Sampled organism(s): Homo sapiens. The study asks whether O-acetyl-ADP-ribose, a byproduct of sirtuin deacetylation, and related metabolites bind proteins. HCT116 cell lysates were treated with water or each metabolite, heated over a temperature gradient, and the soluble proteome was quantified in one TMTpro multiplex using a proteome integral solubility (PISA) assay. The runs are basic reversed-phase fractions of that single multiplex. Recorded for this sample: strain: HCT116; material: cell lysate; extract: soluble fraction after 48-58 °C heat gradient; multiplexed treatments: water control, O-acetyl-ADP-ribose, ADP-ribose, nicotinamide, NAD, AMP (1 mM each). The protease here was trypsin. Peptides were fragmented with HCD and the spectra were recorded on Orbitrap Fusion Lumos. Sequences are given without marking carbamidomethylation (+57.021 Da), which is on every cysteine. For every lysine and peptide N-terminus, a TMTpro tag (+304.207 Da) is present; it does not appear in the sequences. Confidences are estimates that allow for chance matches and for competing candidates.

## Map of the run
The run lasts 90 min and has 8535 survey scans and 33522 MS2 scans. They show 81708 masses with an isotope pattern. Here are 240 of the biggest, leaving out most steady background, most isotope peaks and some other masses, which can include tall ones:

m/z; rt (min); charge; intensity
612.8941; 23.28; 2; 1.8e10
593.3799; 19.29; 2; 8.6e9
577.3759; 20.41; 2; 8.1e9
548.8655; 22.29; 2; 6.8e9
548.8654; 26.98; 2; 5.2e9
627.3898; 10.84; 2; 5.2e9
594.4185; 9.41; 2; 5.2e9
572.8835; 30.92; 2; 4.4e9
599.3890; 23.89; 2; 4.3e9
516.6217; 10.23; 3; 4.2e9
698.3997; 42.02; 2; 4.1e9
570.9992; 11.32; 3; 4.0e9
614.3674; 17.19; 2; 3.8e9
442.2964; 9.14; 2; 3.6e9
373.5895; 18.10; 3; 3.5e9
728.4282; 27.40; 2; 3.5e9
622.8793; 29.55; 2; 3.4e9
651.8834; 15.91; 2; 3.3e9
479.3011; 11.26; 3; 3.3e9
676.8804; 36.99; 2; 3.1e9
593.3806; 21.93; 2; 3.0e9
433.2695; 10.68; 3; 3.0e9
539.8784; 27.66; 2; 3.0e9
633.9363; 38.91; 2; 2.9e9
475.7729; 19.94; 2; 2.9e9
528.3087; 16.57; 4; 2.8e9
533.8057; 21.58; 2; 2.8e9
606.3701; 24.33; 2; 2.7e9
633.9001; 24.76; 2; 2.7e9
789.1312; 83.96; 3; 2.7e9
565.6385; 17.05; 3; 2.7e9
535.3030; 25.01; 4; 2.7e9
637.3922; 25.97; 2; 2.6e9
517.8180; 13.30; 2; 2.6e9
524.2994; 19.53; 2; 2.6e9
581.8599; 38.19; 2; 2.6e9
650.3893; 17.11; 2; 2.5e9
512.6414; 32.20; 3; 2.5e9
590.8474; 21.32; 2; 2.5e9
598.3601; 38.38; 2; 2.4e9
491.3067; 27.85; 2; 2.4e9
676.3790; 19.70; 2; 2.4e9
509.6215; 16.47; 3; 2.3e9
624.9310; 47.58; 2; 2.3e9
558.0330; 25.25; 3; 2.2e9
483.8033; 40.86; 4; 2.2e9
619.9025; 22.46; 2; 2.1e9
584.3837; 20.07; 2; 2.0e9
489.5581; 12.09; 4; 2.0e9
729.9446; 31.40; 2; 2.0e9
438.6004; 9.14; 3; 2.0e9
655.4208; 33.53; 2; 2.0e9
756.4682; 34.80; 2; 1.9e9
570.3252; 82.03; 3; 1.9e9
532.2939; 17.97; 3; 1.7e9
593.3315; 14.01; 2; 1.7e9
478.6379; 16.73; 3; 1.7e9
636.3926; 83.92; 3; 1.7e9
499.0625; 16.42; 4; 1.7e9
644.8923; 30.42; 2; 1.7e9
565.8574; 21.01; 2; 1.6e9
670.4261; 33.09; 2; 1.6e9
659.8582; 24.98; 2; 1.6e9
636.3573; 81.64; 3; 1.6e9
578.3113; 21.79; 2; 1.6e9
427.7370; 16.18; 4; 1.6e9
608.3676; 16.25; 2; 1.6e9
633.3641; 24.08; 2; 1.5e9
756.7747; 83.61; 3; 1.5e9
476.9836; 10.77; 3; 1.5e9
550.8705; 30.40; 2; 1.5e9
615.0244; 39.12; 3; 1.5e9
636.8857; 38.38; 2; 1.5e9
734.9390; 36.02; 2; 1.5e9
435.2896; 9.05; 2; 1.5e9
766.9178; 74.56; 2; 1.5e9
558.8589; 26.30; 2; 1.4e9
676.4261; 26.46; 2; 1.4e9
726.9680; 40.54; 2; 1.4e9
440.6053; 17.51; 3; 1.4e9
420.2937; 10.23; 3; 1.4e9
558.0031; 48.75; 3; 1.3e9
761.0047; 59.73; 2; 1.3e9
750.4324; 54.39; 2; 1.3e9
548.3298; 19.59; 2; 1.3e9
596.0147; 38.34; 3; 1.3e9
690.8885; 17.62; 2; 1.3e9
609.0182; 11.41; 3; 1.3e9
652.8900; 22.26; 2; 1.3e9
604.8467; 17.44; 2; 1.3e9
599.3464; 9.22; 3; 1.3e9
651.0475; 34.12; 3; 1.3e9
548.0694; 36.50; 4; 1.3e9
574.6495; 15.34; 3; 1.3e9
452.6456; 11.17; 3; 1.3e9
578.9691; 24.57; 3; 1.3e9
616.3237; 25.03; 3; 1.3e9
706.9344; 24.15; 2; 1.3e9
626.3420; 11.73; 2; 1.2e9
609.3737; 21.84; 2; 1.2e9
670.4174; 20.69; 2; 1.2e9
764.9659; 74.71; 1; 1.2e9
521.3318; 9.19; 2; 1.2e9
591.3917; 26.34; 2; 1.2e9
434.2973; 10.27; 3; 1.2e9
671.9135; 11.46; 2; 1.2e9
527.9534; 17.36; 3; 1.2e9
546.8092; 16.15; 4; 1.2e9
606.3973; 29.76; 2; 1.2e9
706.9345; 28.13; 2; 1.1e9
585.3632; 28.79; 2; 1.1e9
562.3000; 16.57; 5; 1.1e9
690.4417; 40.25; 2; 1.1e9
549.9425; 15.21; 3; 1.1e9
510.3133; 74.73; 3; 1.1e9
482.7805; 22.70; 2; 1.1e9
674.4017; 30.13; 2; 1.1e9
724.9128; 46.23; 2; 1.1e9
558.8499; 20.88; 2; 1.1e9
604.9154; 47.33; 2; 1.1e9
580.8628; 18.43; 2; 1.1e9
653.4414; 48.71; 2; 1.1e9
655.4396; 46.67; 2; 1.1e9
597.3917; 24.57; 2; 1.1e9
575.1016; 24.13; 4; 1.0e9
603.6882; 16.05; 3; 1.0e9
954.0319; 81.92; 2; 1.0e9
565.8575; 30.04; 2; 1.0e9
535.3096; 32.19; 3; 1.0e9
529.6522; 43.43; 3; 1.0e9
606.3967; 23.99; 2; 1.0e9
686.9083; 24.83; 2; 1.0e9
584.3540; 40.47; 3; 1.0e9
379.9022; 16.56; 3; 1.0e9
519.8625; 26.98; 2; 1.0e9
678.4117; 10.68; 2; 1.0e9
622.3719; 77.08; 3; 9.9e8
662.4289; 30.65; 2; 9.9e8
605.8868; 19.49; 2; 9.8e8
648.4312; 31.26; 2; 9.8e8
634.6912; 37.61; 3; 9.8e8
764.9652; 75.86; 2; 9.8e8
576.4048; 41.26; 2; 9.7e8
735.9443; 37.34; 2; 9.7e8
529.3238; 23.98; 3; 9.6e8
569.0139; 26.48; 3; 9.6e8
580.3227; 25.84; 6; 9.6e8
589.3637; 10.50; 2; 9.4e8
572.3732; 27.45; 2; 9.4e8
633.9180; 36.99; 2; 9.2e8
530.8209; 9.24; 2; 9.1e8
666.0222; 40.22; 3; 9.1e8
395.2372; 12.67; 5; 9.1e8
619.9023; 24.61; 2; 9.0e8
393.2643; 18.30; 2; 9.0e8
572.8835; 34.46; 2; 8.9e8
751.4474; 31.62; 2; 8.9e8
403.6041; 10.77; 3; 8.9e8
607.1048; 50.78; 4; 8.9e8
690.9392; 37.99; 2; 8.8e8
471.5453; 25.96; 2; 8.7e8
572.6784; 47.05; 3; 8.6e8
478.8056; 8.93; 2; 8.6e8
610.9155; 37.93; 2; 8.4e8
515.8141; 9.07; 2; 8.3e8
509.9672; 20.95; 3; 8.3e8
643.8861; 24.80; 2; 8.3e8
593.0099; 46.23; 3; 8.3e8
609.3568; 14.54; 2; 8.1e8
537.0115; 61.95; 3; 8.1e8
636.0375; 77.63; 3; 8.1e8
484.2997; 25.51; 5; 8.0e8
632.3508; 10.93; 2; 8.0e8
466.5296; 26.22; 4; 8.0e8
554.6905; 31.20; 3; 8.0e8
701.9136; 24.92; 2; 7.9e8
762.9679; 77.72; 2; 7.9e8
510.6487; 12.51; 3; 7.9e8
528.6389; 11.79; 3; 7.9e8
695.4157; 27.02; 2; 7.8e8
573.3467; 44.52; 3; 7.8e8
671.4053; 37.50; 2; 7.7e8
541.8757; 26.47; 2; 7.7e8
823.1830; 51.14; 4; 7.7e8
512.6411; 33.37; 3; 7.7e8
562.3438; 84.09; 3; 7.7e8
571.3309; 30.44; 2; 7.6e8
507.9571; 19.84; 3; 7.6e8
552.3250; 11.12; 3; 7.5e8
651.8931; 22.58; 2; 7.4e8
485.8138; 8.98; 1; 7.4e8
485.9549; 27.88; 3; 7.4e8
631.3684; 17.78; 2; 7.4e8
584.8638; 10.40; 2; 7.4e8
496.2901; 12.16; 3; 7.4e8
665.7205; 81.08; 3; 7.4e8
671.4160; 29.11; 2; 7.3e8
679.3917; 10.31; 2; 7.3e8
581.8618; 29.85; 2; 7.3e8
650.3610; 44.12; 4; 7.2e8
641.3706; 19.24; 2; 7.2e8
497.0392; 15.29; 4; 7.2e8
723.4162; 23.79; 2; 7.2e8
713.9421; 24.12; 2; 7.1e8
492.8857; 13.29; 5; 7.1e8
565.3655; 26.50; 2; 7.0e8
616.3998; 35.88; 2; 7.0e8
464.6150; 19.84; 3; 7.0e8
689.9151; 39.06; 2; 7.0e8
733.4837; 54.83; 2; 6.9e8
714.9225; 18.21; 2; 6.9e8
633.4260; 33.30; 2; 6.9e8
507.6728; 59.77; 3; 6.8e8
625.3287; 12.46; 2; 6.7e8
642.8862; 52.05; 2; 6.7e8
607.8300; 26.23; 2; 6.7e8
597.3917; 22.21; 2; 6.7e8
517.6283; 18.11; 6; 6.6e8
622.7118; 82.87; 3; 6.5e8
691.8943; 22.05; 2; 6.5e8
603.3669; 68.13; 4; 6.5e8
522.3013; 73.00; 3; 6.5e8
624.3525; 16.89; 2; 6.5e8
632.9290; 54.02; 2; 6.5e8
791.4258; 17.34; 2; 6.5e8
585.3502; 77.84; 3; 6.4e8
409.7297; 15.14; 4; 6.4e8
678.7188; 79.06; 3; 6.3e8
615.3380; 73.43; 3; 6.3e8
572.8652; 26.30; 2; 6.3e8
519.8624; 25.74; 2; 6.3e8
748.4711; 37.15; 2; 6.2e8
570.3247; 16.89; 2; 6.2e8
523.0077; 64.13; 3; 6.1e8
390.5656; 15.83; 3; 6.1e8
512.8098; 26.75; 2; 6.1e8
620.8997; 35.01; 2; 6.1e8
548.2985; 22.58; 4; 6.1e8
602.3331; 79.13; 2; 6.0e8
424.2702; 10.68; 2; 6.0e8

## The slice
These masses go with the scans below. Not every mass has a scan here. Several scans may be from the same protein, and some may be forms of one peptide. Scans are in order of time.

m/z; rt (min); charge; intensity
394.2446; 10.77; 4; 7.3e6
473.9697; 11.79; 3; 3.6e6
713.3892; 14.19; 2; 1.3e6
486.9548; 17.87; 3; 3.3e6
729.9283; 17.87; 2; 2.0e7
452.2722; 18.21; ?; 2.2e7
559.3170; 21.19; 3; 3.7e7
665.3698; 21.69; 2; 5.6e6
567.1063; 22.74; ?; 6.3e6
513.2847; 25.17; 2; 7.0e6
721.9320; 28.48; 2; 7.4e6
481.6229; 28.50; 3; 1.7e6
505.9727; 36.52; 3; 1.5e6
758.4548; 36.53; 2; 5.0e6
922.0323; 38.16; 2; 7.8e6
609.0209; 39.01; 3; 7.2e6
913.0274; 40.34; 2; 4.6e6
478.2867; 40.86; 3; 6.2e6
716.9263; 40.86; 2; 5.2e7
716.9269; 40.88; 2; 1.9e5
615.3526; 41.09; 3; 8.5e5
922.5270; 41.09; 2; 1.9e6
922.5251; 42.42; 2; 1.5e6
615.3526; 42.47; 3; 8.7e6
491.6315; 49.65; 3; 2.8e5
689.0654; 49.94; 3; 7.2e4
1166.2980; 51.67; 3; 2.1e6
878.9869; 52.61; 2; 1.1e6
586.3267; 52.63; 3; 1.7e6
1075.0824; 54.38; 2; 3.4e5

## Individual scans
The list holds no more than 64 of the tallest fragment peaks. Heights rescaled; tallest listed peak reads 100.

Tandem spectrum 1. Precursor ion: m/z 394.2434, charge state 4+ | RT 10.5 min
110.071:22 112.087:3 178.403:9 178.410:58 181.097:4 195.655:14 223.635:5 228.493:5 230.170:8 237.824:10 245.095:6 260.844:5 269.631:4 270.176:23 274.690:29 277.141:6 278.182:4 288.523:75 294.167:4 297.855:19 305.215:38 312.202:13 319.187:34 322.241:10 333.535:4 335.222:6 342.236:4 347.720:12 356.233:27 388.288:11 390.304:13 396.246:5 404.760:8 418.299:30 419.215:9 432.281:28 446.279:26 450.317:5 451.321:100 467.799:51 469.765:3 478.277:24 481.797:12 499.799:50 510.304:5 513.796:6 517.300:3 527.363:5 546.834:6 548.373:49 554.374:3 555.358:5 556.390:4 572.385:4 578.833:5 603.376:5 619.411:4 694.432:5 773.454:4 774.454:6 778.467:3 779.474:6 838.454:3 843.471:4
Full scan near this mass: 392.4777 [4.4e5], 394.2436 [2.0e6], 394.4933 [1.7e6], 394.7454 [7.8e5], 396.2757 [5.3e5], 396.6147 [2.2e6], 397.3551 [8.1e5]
Call: IHRPM(+15.99)APK
Probability: 99%
Source protein: CUE domain-containing protein 2 (CUEDC2, Q9H467)
Ion assignments:
mz,ion
110.071,imm(H)
112.087,imm(R-NH3)
237.824,b3+++
245.095,int. PM(+15.99)
270.176,b4+++
274.690,y2++
278.182,b2++
294.167,int. HR
305.215,intact tag
319.187,b5+++
347.720,b3-NH3++
356.233,b3++
390.304,a1+
396.246,b4-NH3++
404.760,b4++
418.299,b1+
451.321,y1+
469.765,b5-NH3++
478.277,b5++
510.304,y6++
513.796,b6++
527.363,a2+
546.834,y7-CH4SO++
548.373,y2+
555.358,b2+
578.833,y7++
619.411,y3+
694.432,b3-NH3+

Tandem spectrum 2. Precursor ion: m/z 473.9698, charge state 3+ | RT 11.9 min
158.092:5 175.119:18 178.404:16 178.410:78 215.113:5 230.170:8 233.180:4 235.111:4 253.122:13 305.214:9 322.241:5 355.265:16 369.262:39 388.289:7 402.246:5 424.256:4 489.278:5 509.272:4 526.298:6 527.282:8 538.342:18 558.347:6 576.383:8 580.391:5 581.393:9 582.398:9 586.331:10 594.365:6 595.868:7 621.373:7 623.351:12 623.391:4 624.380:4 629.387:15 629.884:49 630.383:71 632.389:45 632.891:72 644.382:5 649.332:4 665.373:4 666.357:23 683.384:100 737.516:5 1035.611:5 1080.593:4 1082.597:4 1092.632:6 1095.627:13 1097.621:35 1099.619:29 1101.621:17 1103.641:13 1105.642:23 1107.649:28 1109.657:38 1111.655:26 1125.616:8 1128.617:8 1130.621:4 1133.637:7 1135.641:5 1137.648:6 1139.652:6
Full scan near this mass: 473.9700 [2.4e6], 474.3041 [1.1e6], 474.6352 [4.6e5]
Call: KPPSGIGR
Probability: 99%
Source protein: Neuron navigator 3 (NAV3, Q8IVL0)
Ion assignments:
mz,ion
158.092,y1-NH3+
175.119,y1+
215.113,y2-NH3+
305.214,intact tag
369.262,b1++
402.246,y4+
489.278,y5+
509.272,int. PPSGIG
538.342,b5++
586.331,y6+
623.391,b7++
665.373,y7-H2O+
666.357,y7-NH3+
683.384,y7+
737.516,b1+

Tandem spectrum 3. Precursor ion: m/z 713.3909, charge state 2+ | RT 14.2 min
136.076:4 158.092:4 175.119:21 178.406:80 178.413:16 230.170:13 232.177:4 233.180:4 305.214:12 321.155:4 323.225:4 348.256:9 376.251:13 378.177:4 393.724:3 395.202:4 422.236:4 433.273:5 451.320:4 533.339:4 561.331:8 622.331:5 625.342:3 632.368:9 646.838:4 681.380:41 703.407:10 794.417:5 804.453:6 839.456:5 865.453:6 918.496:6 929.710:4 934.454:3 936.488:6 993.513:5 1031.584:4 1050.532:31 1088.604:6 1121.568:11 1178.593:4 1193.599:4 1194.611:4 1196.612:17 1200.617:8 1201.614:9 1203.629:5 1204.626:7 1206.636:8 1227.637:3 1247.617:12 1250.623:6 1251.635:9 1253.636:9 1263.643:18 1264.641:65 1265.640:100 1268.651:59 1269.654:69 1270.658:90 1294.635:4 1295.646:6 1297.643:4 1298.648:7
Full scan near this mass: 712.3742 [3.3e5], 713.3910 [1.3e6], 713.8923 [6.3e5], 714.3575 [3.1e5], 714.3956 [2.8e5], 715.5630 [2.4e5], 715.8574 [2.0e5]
Call: AGGAAATGGLGYR
Probability: 99%
Source protein: Immunity-related GTPase family Q protein (IRGQ, Q8WZA9)
Ion assignments:
mz,ion
136.076,imm(Y)
158.092,y1-NH3+
175.119,y1+
305.214,intact tag
321.155,y2-NH3+
348.256,a1+
376.251,b1+
378.177,y3-NH3+
395.202,y3+
433.273,b2+
533.339,a4+
561.331,b4+
622.331,y6+
632.368,b5+
703.407,b6+
794.417,y8+
804.453,b7+
865.453,y9+
918.496,b9+
936.488,y10+
993.513,y11+
1031.584,b10+
1050.532,y12+
1088.604,b11+

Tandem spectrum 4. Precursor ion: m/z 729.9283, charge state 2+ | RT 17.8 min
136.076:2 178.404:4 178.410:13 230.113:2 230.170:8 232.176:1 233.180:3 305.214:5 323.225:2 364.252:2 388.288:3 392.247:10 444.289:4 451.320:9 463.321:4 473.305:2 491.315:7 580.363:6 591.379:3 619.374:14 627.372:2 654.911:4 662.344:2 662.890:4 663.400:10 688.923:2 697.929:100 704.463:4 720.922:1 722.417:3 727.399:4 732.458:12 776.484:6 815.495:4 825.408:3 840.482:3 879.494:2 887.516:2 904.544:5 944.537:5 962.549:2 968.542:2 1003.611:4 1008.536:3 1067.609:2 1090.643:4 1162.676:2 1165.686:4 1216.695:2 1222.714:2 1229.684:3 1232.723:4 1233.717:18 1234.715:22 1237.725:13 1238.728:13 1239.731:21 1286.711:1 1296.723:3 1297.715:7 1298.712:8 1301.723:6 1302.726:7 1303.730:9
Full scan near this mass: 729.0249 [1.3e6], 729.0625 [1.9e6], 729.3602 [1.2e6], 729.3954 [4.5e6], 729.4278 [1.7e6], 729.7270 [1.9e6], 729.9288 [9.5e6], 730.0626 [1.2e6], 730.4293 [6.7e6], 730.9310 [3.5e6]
Call: SVQLM(+15.99)EK
Probability: 99%
Source protein: Complement C3 (C3, Q2UVX4, Bos taurus), a common contaminant
Ion assignments:
mz,ion
305.214,intact tag
364.252,a1+
392.247,b1+
451.320,y1+
463.321,a2+
473.305,b2-H2O+
491.315,b2+
580.363,y2+
591.379,a3+
619.374,b3+
663.400,y3-CH4SO+
697.929,precursor-CH4SO++
704.463,a4+
720.922,precursor-H2O++
727.399,y3+
732.458,b4+
776.484,y4-CH4SO+
815.495,b5-CH4SO+
840.482,y4+
879.494,b5+
904.544,y5-CH4SO+
944.537,b6-CH4SO+
968.542,y5+
1003.611,y6-CH4SO+
1008.536,b6+
1067.609,y6+

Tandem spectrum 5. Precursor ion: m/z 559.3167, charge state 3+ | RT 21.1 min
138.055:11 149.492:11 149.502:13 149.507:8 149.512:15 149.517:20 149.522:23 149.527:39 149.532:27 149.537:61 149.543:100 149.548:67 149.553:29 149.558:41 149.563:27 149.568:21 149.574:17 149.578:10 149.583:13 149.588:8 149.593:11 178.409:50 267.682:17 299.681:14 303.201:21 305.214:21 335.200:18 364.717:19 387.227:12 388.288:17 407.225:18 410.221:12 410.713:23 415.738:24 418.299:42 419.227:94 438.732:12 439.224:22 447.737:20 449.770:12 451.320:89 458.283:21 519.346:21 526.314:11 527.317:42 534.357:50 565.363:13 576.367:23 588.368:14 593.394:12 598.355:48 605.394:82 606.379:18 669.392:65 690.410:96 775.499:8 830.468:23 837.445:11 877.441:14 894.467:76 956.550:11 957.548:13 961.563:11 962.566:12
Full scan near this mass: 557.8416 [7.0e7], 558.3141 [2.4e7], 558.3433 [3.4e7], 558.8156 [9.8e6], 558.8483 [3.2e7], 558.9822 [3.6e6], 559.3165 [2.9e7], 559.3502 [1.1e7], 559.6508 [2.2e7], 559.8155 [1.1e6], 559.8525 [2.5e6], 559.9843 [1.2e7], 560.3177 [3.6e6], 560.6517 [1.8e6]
Call: ITGNM(+15.99)GLAM(+15.99)K
Probability: 99%
Source protein: Sterol carrier protein 2 (SCP2, P22307)
Ion assignments:
mz,ion
267.682,y2-CH4SO++
299.681,y2++
303.201,y3-CH4SO++
305.214,intact tag
335.200,y3++
418.299,b1+
451.320,y1+
519.346,b2+
534.357,y2-CH4SO+
576.367,b3+
598.355,y2+
605.394,y3-CH4SO+
669.392,y3+
690.410,b4+
775.499,y5-CH4SO+
830.468,b6-CH4SO+
837.445,b5+
877.441,b6-NH3+
894.467,b6+

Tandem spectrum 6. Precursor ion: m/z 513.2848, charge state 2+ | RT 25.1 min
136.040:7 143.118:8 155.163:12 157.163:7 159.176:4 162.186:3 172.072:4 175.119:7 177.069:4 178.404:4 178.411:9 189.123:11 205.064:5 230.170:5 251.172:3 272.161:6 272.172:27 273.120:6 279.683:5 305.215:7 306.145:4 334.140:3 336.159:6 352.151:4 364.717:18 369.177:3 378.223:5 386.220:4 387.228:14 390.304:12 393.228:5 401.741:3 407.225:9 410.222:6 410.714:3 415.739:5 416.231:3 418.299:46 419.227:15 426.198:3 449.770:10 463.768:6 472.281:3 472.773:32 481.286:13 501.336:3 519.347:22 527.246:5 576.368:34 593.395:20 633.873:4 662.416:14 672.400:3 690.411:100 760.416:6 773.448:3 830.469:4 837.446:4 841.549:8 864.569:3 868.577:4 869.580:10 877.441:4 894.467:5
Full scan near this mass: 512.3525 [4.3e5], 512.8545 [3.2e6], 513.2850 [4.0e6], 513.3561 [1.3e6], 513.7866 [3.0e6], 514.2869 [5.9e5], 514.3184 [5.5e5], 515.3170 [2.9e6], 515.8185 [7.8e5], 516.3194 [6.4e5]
Against scan 5, this peptide measures about 650.37 Da lighter. The peaks in common include that scan's b1+, b2+, b3+, b4+, b5+ and b6+.
Call: ITGNM(+15.99)GL
Probability: 99%
Source protein: Sterol carrier protein 2 (SCP2, P22307)
Ion assignments:
mz,ion
189.123,y2+
272.161,y3-CH4SO+
273.120,int. TGN
305.215,intact tag
336.159,y3+
390.304,a1+
418.299,b1+
481.286,precursor-CH4SO++
501.336,b2-H2O+
519.347,b2+
576.368,b3+
662.416,a4+
672.400,b4-H2O+
690.411,b4+
773.448,b5-CH4SO+
830.469,b6-CH4SO+
837.446,b5+
877.441,b6-NH3+
894.467,b6+

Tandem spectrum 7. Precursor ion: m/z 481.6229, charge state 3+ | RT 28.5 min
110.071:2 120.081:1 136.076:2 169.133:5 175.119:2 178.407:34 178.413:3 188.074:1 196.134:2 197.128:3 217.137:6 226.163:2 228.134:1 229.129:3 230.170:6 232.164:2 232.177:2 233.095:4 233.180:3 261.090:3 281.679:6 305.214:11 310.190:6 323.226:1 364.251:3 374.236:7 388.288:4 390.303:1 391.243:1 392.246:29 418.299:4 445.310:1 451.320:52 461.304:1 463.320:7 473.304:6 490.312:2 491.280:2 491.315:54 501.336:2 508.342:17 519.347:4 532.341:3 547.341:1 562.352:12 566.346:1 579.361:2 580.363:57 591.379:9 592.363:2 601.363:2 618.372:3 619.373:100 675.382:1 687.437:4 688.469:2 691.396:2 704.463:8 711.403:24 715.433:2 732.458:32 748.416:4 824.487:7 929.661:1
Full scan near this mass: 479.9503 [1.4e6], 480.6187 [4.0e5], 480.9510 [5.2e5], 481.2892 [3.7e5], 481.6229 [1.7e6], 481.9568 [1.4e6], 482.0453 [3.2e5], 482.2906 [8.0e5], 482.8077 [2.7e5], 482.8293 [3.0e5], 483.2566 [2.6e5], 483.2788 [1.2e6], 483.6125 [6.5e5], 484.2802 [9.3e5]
Compared with scan 4, the neutral mass is about 16.00 Da lighter. Recurring here: scan 4's b1+, b2+, b3+, b4+, y1+ and y2+. Shifted by that mass: that scan's y3+ to 711.403, y4+ to 824.487.
Call: SVQLMEK
Probability: 95%
Source protein: Complement C3 (C3, Q2UVX4, Bos taurus), a common contaminant
Ion assignments:
mz,ion
226.163,y1++
228.134,int. VQ
233.095,int. ME-CO
261.090,int. ME
281.679,y2-H2O++
305.214,intact tag
364.251,a1+
392.246,b1+
451.320,y1+
463.320,a2+
473.304,b2-H2O+
491.315,b2+
562.352,y2-H2O+
580.363,y2+
591.379,a3+
601.363,b3-H2O+
619.373,b3+
704.463,a4+
711.403,y3+
715.433,b4-NH3+
732.458,b4+
824.487,y4+

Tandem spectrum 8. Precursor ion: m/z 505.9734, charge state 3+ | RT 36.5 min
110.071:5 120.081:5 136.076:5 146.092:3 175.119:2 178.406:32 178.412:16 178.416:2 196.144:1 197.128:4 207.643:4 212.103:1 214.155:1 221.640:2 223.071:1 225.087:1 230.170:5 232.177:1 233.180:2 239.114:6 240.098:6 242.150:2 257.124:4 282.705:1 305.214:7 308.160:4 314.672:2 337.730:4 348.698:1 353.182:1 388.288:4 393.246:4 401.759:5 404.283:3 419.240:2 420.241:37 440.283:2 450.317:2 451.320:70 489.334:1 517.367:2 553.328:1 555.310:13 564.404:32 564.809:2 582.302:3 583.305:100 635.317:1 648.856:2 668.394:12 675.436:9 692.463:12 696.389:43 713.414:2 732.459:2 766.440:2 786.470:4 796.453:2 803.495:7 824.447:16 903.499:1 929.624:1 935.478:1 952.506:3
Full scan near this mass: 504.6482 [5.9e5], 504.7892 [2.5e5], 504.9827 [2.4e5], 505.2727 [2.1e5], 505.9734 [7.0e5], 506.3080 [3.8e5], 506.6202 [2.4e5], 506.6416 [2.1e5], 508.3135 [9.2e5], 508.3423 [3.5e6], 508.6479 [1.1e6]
Call: DYIQQLK
Probability: 99%
Source protein: Colorectal mutant cancer protein (MCC, P23508)
Ion assignments:
mz,ion
136.076,imm(Y)
214.155,int. IQ-CO
242.150,int. IQ
257.124,int. QQ
282.705,y2++
305.214,intact tag
420.241,b1+
451.320,y1+
555.310,a2+
564.404,y2+
583.305,b2+
668.394,a3+
675.436,y3-NH3+
692.463,y3+
696.389,b3+
796.453,a4+
803.495,y4-NH3+
824.447,b4+
935.478,b5-NH3+
952.506,b5+

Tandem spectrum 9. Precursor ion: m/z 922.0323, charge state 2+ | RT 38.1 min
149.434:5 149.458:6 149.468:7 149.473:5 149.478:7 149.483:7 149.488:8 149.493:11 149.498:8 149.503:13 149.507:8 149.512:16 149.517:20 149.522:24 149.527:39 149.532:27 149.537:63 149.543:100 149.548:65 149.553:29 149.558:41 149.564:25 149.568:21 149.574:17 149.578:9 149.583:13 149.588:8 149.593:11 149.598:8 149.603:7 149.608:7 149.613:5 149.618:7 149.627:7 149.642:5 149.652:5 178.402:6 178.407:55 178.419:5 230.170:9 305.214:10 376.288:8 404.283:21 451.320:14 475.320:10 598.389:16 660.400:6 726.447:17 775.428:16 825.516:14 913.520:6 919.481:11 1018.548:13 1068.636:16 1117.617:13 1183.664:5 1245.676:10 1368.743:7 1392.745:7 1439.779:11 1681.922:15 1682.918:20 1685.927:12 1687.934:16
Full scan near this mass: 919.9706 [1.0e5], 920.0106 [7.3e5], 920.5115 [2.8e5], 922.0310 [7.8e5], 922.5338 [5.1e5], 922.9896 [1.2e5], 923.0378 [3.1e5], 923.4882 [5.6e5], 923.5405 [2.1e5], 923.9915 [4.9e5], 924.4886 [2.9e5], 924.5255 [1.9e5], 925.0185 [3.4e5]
Call: VAGQDGSVVQFK
Probability: 99%
Source protein: Small ubiquitin-related modifier 3 (SUMO3, P55854) (or a close relative)
Ion assignments:
mz,ion
305.214,intact tag
376.288,a1+
404.283,b1+
451.320,y1+
475.320,b2+
598.389,y2+
660.400,b4+
726.447,y3+
775.428,b5+
825.516,y4+
913.520,precursor-NH3++
919.481,b7+
1018.548,b8+
1068.636,y7+
1117.617,b9+
1183.664,y8+
1245.676,b10+
1368.743,y10+
1392.745,b11+
1439.779,y11+

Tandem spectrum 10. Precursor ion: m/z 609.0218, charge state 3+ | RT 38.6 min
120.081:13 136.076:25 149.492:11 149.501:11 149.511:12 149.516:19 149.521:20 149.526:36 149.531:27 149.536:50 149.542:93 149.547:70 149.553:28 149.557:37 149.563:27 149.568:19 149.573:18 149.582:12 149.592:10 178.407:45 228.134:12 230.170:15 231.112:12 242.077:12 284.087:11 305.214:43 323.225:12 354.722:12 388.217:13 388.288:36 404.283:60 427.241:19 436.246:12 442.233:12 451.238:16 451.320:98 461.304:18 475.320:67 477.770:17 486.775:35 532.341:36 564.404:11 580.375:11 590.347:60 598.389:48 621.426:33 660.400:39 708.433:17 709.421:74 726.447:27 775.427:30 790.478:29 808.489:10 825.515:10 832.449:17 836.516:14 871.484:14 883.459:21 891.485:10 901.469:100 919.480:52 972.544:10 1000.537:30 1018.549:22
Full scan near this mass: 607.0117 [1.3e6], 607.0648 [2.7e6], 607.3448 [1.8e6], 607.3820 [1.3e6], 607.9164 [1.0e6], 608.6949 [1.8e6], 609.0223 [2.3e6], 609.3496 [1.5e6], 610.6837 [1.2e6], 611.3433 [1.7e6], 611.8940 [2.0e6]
Call: unknown

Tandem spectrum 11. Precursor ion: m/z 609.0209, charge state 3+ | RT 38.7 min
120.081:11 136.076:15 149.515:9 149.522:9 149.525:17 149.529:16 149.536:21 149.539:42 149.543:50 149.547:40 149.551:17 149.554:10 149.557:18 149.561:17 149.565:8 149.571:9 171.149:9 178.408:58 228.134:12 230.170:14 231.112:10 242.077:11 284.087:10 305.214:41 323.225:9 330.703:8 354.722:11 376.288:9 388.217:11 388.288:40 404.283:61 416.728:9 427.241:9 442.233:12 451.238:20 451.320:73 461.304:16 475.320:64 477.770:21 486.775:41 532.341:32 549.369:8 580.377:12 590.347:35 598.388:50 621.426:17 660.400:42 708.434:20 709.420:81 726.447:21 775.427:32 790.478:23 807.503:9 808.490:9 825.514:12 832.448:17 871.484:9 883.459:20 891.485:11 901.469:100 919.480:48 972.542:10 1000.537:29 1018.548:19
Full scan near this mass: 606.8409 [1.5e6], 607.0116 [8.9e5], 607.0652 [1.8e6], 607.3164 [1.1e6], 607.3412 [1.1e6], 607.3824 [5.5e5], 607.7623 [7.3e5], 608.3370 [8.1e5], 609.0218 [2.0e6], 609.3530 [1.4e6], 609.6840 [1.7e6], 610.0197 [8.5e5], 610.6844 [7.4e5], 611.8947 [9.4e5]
Call: none found

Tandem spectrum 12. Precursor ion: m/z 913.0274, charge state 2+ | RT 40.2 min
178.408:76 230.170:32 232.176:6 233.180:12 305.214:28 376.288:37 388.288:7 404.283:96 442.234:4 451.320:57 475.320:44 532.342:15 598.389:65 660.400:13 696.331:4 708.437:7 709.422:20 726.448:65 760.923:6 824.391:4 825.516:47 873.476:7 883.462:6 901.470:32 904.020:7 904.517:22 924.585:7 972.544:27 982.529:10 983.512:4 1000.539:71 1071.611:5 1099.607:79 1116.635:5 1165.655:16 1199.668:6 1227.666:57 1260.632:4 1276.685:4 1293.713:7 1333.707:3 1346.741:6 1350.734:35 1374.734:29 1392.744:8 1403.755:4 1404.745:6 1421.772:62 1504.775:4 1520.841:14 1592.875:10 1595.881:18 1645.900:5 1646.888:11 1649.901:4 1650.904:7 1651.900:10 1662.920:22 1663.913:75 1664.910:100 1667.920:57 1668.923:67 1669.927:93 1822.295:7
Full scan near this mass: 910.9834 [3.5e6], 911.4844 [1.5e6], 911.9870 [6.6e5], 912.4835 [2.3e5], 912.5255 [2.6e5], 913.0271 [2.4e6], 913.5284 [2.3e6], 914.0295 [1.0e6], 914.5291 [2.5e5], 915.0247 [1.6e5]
Against scan 9, this peptide measures about 18.01 Da lighter. Recurring here: that scan's b1+, b2+, b4+, y1+, y2+, y3+ and y4+. Shifted by that mass: scan 9's b7+ to 901.470, b8+ to 1000.539, b9+ to 1099.607, b10+ to 1227.666, b11+ to 1374.734.
Call: VAGQD(-18.01)GSVVQFK
Probability: 55%
Runners-up: VAGQDGS(-18.01)VVQFK (30%)
Source protein: Small ubiquitin-related modifier 3 (SUMO3, P55854) (or a close relative)
Ion assignments for the first candidate:
mz,ion
305.214,intact tag
376.288,a1+
404.283,b1+
451.320,y1+
475.320,b2+
532.342,b3+
598.389,y2+
660.400,b4+
708.437,y3-H2O+
709.422,y3-NH3+
726.448,y3+
825.516,y4+
873.476,a7+
883.462,b7-H2O+
901.470,b7+
904.020,precursor-H2O++
904.517,precursor-NH3++
924.585,y5+
972.544,a8+
982.529,b8-H2O+
983.512,b8-NH3+
1000.539,b8+
1071.611,a9+
1099.607,b9+
1165.655,y8+
1199.668,a10+
1227.666,b10+
1276.685,y9-NH3+
1293.713,y9+
1333.707,y10-NH3+
1346.741,a11+
1350.734,y10+
1374.734,b11+
1403.755,y11-H2O+
1404.745,y11-NH3+
1421.772,y11+

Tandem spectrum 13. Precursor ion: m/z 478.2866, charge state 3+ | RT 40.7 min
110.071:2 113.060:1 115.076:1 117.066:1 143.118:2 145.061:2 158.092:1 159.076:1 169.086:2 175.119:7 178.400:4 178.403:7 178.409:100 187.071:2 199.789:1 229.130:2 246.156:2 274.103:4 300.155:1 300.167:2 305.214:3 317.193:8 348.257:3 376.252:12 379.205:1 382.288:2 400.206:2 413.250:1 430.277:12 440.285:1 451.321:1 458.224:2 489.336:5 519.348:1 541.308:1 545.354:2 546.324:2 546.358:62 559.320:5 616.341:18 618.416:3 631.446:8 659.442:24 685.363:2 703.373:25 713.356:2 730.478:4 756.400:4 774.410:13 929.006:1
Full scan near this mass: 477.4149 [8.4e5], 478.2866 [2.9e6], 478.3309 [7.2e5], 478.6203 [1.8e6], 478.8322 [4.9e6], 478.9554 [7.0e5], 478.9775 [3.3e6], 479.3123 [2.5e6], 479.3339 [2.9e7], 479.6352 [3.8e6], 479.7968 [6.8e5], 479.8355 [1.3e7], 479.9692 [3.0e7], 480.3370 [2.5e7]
Call: ALGLASGELAAR
Probability: 99%
Source protein: Immunity-related GTPase family Q protein (IRGQ, Q8WZA9)
Ion assignments:
mz,ion
117.066,int. SG-CO
145.061,int. SG
158.092,y1-NH3+
159.076,int. AS
175.119,y1+
187.071,int. GE
229.130,y2-NH3+
246.156,y2+
274.103,int. SGE
300.155,int. GEL
300.167,y3-NH3+
305.214,intact tag
317.193,y3+
348.257,a1+
376.252,b1+
413.250,y4-NH3+
430.277,y4+
489.336,b2+
541.308,y5-H2O+
546.358,b3+
559.320,y5+
616.341,y6+
631.446,a4+
659.442,b4+
685.363,y7-H2O+
703.373,y7+
730.478,b5+
756.400,y8-H2O+
774.410,y8+

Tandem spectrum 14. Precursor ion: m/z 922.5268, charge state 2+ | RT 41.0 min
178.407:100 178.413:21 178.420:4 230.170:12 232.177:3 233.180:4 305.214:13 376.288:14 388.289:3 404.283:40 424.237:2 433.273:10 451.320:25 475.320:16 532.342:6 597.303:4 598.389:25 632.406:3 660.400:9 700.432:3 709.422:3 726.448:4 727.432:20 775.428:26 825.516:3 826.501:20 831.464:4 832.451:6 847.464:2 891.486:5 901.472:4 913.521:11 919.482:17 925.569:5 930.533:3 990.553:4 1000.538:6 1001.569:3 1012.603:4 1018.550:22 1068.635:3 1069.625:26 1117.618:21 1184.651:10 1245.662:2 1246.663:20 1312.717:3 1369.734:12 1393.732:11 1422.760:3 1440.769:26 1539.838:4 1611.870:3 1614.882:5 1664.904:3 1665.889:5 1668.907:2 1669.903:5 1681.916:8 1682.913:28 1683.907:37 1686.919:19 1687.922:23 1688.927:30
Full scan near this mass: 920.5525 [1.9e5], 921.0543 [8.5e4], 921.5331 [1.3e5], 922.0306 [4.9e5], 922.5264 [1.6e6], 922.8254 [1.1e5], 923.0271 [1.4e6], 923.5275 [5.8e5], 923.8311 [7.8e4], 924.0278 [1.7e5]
Compared with scan 9, this peptide measures about 0.99 Da heavier. Recurring here: scan 9's b2+, b4+, b5+, b7+, b8+, b9+, y1+ and y2+. Shifted by that mass: that scan's b10+ to 1246.663, b11+ to 1393.732, y3+ to 727.432, y4+ to 826.501, y7+ to 1069.625.
Call: VAGQDGSVVQ(+0.98)FK
Probability: 99%
Source protein: Small ubiquitin-related modifier 3 (SUMO3, P55854) (or a close relative)
Ion assignments:
mz,ion
305.214,intact tag
376.288,a1+
404.283,b1+
451.320,y1+
475.320,b2+
532.342,b3+
598.389,y2+
632.406,a4+
660.400,b4+
709.422,y3-H2O+
727.432,y3+
775.428,b5+
826.501,y4+
832.451,b6+
891.486,a7+
901.472,b7-H2O+
913.521,precursor-H2O++
919.482,b7+
925.569,y5+
990.553,a8+
1000.538,b8-H2O+
1012.603,y6+
1018.550,b8+
1069.625,y7+
1117.618,b9+
1184.651,y8+
1246.663,b10+
1312.717,y9+
1369.734,y10+
1393.732,b11+
1422.760,y11-H2O+
1440.769,y11+

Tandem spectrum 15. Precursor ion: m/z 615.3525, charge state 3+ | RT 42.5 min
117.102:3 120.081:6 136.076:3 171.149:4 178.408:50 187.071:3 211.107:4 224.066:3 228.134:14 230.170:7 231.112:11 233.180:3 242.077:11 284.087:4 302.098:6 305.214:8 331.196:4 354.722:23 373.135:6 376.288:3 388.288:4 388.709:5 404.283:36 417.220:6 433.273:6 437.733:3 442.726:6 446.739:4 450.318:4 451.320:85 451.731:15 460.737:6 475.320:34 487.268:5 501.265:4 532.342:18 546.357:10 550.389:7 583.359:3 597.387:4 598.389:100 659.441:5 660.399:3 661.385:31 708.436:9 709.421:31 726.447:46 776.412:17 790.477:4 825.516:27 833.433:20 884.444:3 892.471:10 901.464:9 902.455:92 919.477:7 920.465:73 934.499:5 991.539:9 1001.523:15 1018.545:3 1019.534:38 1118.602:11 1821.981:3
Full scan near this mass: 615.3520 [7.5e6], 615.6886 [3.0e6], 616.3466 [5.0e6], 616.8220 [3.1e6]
Same neutral mass as scan 14, in a different charge state, but 2 min later. A modification may sit on another residue here, which would move the fragments between the two sites. Shared peaks include scan 14's b1+, b2+, b3+, y1+ and y2+.
Call: VAGQ(+0.98)DGSVVQFK
Probability: 99%
Source protein: Small ubiquitin-related modifier 3 (SUMO3, P55854) (or a close relative)
Ion assignments:
mz,ion
120.081,imm(F)
187.071,int. GQ(+0.98)
228.134,int. VQ
302.098,int. GQ(+0.98)D
305.214,intact tag
373.135,int. AGQ(+0.98)D
376.288,a1+
404.283,b1+
451.320,y1+
475.320,b2+
532.342,b3+
598.389,y2+
661.385,b4+
708.436,y3-H2O+
709.421,y3-NH3+
726.447,y3+
776.412,b5+
825.516,y4+
833.433,b6+
892.471,a7+
902.455,b7-H2O+
920.465,b7+
991.539,a8+
1001.523,b8-H2O+
1019.534,b8+
1118.602,b9+

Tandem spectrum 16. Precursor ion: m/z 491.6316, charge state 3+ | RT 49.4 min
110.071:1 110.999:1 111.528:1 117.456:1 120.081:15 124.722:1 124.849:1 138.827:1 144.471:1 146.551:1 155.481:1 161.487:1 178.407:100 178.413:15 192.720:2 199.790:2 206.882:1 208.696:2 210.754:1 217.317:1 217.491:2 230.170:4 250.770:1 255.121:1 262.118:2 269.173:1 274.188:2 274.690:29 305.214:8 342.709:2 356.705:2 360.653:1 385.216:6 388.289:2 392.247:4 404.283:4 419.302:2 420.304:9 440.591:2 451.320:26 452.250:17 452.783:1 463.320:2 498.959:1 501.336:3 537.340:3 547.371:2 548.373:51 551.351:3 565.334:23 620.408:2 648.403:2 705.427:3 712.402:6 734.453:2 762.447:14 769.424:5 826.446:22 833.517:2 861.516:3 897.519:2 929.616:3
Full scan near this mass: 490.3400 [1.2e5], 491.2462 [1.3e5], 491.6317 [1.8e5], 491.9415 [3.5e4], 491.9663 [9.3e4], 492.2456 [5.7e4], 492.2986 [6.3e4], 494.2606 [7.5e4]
Call: M(+15.99)LFGGVPK
Probability: 99%
Source protein: DNA replication licensing factor MCM6 (MCM6, Q14566)
Ion assignments:
mz,ion
120.081,imm(F)
262.118,int. FGG
274.690,y2++
305.214,intact tag
451.320,y1+
452.250,b1+
501.336,b2-CH4SO+
537.340,a2+
548.373,y2+
565.334,b2+
648.403,b3-CH4SO+
705.427,b4-CH4SO+
712.402,b3+
762.447,b5-CH4SO+
769.424,b4+
826.446,b5+
861.516,b6-CH4SO+

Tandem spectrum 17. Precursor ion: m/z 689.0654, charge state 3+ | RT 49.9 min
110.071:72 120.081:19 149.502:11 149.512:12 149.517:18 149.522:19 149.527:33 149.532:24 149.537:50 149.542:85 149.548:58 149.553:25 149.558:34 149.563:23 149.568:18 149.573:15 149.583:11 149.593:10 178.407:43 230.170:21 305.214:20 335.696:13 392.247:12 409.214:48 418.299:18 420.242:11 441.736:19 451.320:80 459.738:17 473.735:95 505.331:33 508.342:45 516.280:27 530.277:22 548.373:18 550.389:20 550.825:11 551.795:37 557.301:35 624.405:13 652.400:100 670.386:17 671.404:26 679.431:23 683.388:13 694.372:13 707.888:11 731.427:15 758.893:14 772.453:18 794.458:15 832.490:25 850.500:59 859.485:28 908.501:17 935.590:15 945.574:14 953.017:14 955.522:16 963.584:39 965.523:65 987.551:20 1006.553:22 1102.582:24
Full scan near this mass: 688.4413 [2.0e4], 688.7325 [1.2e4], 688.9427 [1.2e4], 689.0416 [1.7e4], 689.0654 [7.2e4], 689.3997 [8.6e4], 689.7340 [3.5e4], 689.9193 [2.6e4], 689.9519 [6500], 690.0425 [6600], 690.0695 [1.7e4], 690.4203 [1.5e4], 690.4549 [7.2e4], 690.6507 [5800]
Call: SLFPTIHGNDEVK
Probability: 90%
Source protein: DNA replication licensing factor MCM6 (MCM6, Q14566)
Ion assignments:
mz,ion
110.071,imm(H)
120.081,imm(F)
305.214,intact tag
392.247,b1+
451.320,y1+
505.331,b2+
550.389,y2+
550.825,b7++
551.795,y7++
624.405,a3+
652.400,b3+
679.431,y3+
683.388,precursor-NH3+++
794.458,y4+
832.490,b5-H2O+
850.500,b5+
908.501,y5+
935.590,a6+
945.574,b6-H2O+
963.584,b6+
965.523,y6+
1102.582,y7+

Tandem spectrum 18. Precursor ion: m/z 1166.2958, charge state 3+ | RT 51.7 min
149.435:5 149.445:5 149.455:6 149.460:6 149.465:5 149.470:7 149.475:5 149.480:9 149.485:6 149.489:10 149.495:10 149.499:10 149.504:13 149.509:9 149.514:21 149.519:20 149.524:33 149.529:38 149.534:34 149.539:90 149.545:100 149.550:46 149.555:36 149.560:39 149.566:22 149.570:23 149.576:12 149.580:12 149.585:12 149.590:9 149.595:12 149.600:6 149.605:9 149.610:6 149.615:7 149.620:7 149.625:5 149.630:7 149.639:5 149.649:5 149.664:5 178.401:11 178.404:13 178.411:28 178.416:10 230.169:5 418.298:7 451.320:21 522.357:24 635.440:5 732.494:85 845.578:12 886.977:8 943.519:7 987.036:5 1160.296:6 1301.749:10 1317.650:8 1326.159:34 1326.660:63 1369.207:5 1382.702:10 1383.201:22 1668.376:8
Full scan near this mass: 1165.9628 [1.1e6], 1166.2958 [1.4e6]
Call: LTSTNRPINPSTGELSTSSSSNDIPIAK with an M+1 precursor
Probability: 65%
Runners-up: LTSTNRPINPSTGELSTSSSSN(+0.98)DIPIAK (20%); something else (15%)
Source protein: Colorectal mutant cancer protein (MCC, P23508)
Ion assignments for the first candidate:
mz,ion
418.298,b1+
451.320,y1+
522.357,y2+
635.440,y3+
732.494,y4+
845.578,y5+
886.977,b14++
943.519,b15++
987.036,b16++
1160.296,precursor-NH3+++
1301.749,b9+
1317.650,b23-NH3++
1326.159,b23++
1326.660,b23++ iso1
1382.702,b24++
1383.201,b24++ iso1

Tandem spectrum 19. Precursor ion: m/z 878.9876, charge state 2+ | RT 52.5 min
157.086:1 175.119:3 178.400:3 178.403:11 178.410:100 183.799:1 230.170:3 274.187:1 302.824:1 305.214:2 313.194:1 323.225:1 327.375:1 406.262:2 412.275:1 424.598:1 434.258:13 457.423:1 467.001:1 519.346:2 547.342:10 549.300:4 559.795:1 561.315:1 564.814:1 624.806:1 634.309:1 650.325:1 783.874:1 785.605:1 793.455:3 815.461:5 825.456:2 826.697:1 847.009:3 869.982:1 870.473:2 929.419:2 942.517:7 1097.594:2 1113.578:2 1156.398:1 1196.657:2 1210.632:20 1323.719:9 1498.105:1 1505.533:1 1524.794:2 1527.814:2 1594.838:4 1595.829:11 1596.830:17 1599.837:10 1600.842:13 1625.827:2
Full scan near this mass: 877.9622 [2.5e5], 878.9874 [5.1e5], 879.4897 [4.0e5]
Call: ELPGNPNAVWTVR
Probability: 99%
Source protein: Splicing factor 3B subunit 3 (SF3B3, Q15393)
Ion assignments:
mz,ion
175.119,y1+
274.187,y2+
305.214,intact tag
406.262,a1+
434.258,b1+
519.346,a2+
547.342,b2+
561.315,y4+
815.461,b5+
869.982,precursor-H2O++
870.473,precursor-NH3++
942.517,y8+
1097.594,b8+
1113.578,y10+
1196.657,b9+
1210.632,y11+
1323.719,y12+

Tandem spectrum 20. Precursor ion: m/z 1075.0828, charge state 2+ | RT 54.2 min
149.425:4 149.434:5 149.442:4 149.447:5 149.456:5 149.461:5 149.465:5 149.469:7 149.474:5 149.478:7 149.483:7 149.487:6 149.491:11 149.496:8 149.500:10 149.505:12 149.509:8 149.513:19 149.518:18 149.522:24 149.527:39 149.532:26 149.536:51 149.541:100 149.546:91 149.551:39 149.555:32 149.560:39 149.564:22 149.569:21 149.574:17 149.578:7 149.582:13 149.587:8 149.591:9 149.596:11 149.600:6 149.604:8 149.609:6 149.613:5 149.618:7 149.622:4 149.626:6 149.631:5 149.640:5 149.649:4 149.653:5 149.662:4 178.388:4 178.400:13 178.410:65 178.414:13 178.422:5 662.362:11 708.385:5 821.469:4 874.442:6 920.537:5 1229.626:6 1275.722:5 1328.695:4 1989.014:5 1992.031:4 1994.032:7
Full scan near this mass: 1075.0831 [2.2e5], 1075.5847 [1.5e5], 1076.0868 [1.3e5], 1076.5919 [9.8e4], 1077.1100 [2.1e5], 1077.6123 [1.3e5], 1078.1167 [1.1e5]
Call: STSQLVNLQPDYINPR
Probability: 90%
Source protein: Constitutive coactivator of peroxisome proliferator-activated receptor gamma (FAM120B, Q96EK7)
Ion assignments:
mz,ion
662.362,y5+
708.385,b4+
821.469,b5+
874.442,y7+
920.537,b6+
1229.626,y10+
1275.722,b9+
1328.695,y11+

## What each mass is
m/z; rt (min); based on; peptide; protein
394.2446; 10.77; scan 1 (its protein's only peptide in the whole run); IHRPM(+15.99)APK; CUEDC2 (rests on one peptide)
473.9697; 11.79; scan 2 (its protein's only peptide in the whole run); KPPSGIGR; NAV3 (rests on one peptide)
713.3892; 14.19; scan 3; AGGAAATGGLGYR; IRGQ
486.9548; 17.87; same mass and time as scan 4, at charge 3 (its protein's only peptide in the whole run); SVQLM(+15.99)EK; C3 of Bos taurus, a contaminant (rests on one peptide)
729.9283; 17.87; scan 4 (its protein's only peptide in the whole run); SVQLM(+15.99)EK; C3 of Bos taurus, a contaminant (rests on one peptide)
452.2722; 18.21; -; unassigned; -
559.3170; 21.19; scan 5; ITGNM(+15.99)GLAM(+15.99)K; SCP2
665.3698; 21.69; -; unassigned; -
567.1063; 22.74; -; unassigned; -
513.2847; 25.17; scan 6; ITGNM(+15.99)GL; SCP2
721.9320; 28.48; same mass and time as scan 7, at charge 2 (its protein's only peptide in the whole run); SVQLMEK; C3 of Bos taurus, a contaminant (rests on one peptide)
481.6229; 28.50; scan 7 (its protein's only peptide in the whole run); SVQLMEK; C3 of Bos taurus, a contaminant (rests on one peptide)
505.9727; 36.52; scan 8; DYIQQLK; MCC
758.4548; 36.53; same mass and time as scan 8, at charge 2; DYIQQLK; MCC
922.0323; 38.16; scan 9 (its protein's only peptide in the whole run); VAGQDGSVVQFK; SUMO3 (or a close relative) (rests on one peptide)
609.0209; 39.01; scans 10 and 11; unassigned; -
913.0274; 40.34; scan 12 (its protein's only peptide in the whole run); VAGQD(-18.01)GSVVQFK (site uncertain); SUMO3 (or a close relative) (rests on one peptide)
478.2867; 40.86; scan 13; ALGLASGELAAR; IRGQ
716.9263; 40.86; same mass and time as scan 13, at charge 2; ALGLASGELAAR; IRGQ
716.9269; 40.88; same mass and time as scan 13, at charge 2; ALGLASGELAAR; IRGQ
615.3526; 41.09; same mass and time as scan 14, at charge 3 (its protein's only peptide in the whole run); VAGQDGSVVQ(+0.98)FK; SUMO3 (or a close relative) (rests on one peptide)
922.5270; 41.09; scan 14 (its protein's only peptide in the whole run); VAGQDGSVVQ(+0.98)FK; SUMO3 (or a close relative) (rests on one peptide)
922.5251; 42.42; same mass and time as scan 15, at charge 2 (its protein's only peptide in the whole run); VAGQ(+0.98)DGSVVQFK; SUMO3 (or a close relative) (rests on one peptide)
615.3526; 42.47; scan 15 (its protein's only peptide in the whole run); VAGQ(+0.98)DGSVVQFK; SUMO3 (or a close relative) (rests on one peptide)
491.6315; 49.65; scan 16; M(+15.99)LFGGVPK; MCM6
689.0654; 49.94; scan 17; SLFPTIHGNDEVK; MCM6
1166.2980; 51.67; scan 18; LTSTNRPINPSTGELSTSSSSNDIPIAK with an M+1 precursor (uncertain); MCC
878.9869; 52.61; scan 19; ELPGNPNAVWTVR; SF3B3
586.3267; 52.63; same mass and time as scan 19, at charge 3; ELPGNPNAVWTVR; SF3B3
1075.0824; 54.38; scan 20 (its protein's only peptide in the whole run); STSQLVNLQPDYINPR; FAM120B (rests on one peptide)

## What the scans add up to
- Scans 3 and 13: 2 peptides of Immunity-related GTPase family Q protein (IRGQ, Q8WZA9). These scans cover residues 533-544 and 583-595 of its 623 residues.
- Scans 5 and 6: 2 peptides of Sterol carrier protein 2 (SCP2, P22307). These scans cover residues 525-534 of its 547 residues.
- Scans 8 and 18: 2 peptides of Colorectal mutant cancer protein (MCC, P23508). These scans cover residues 298-325 and 571-577 of its 829 residues.
- Scans 16 and 17: 2 peptides of DNA replication licensing factor MCM6 (MCM6, Q14566). These scans cover residues 353-365 and 371-378 of its 821 residues.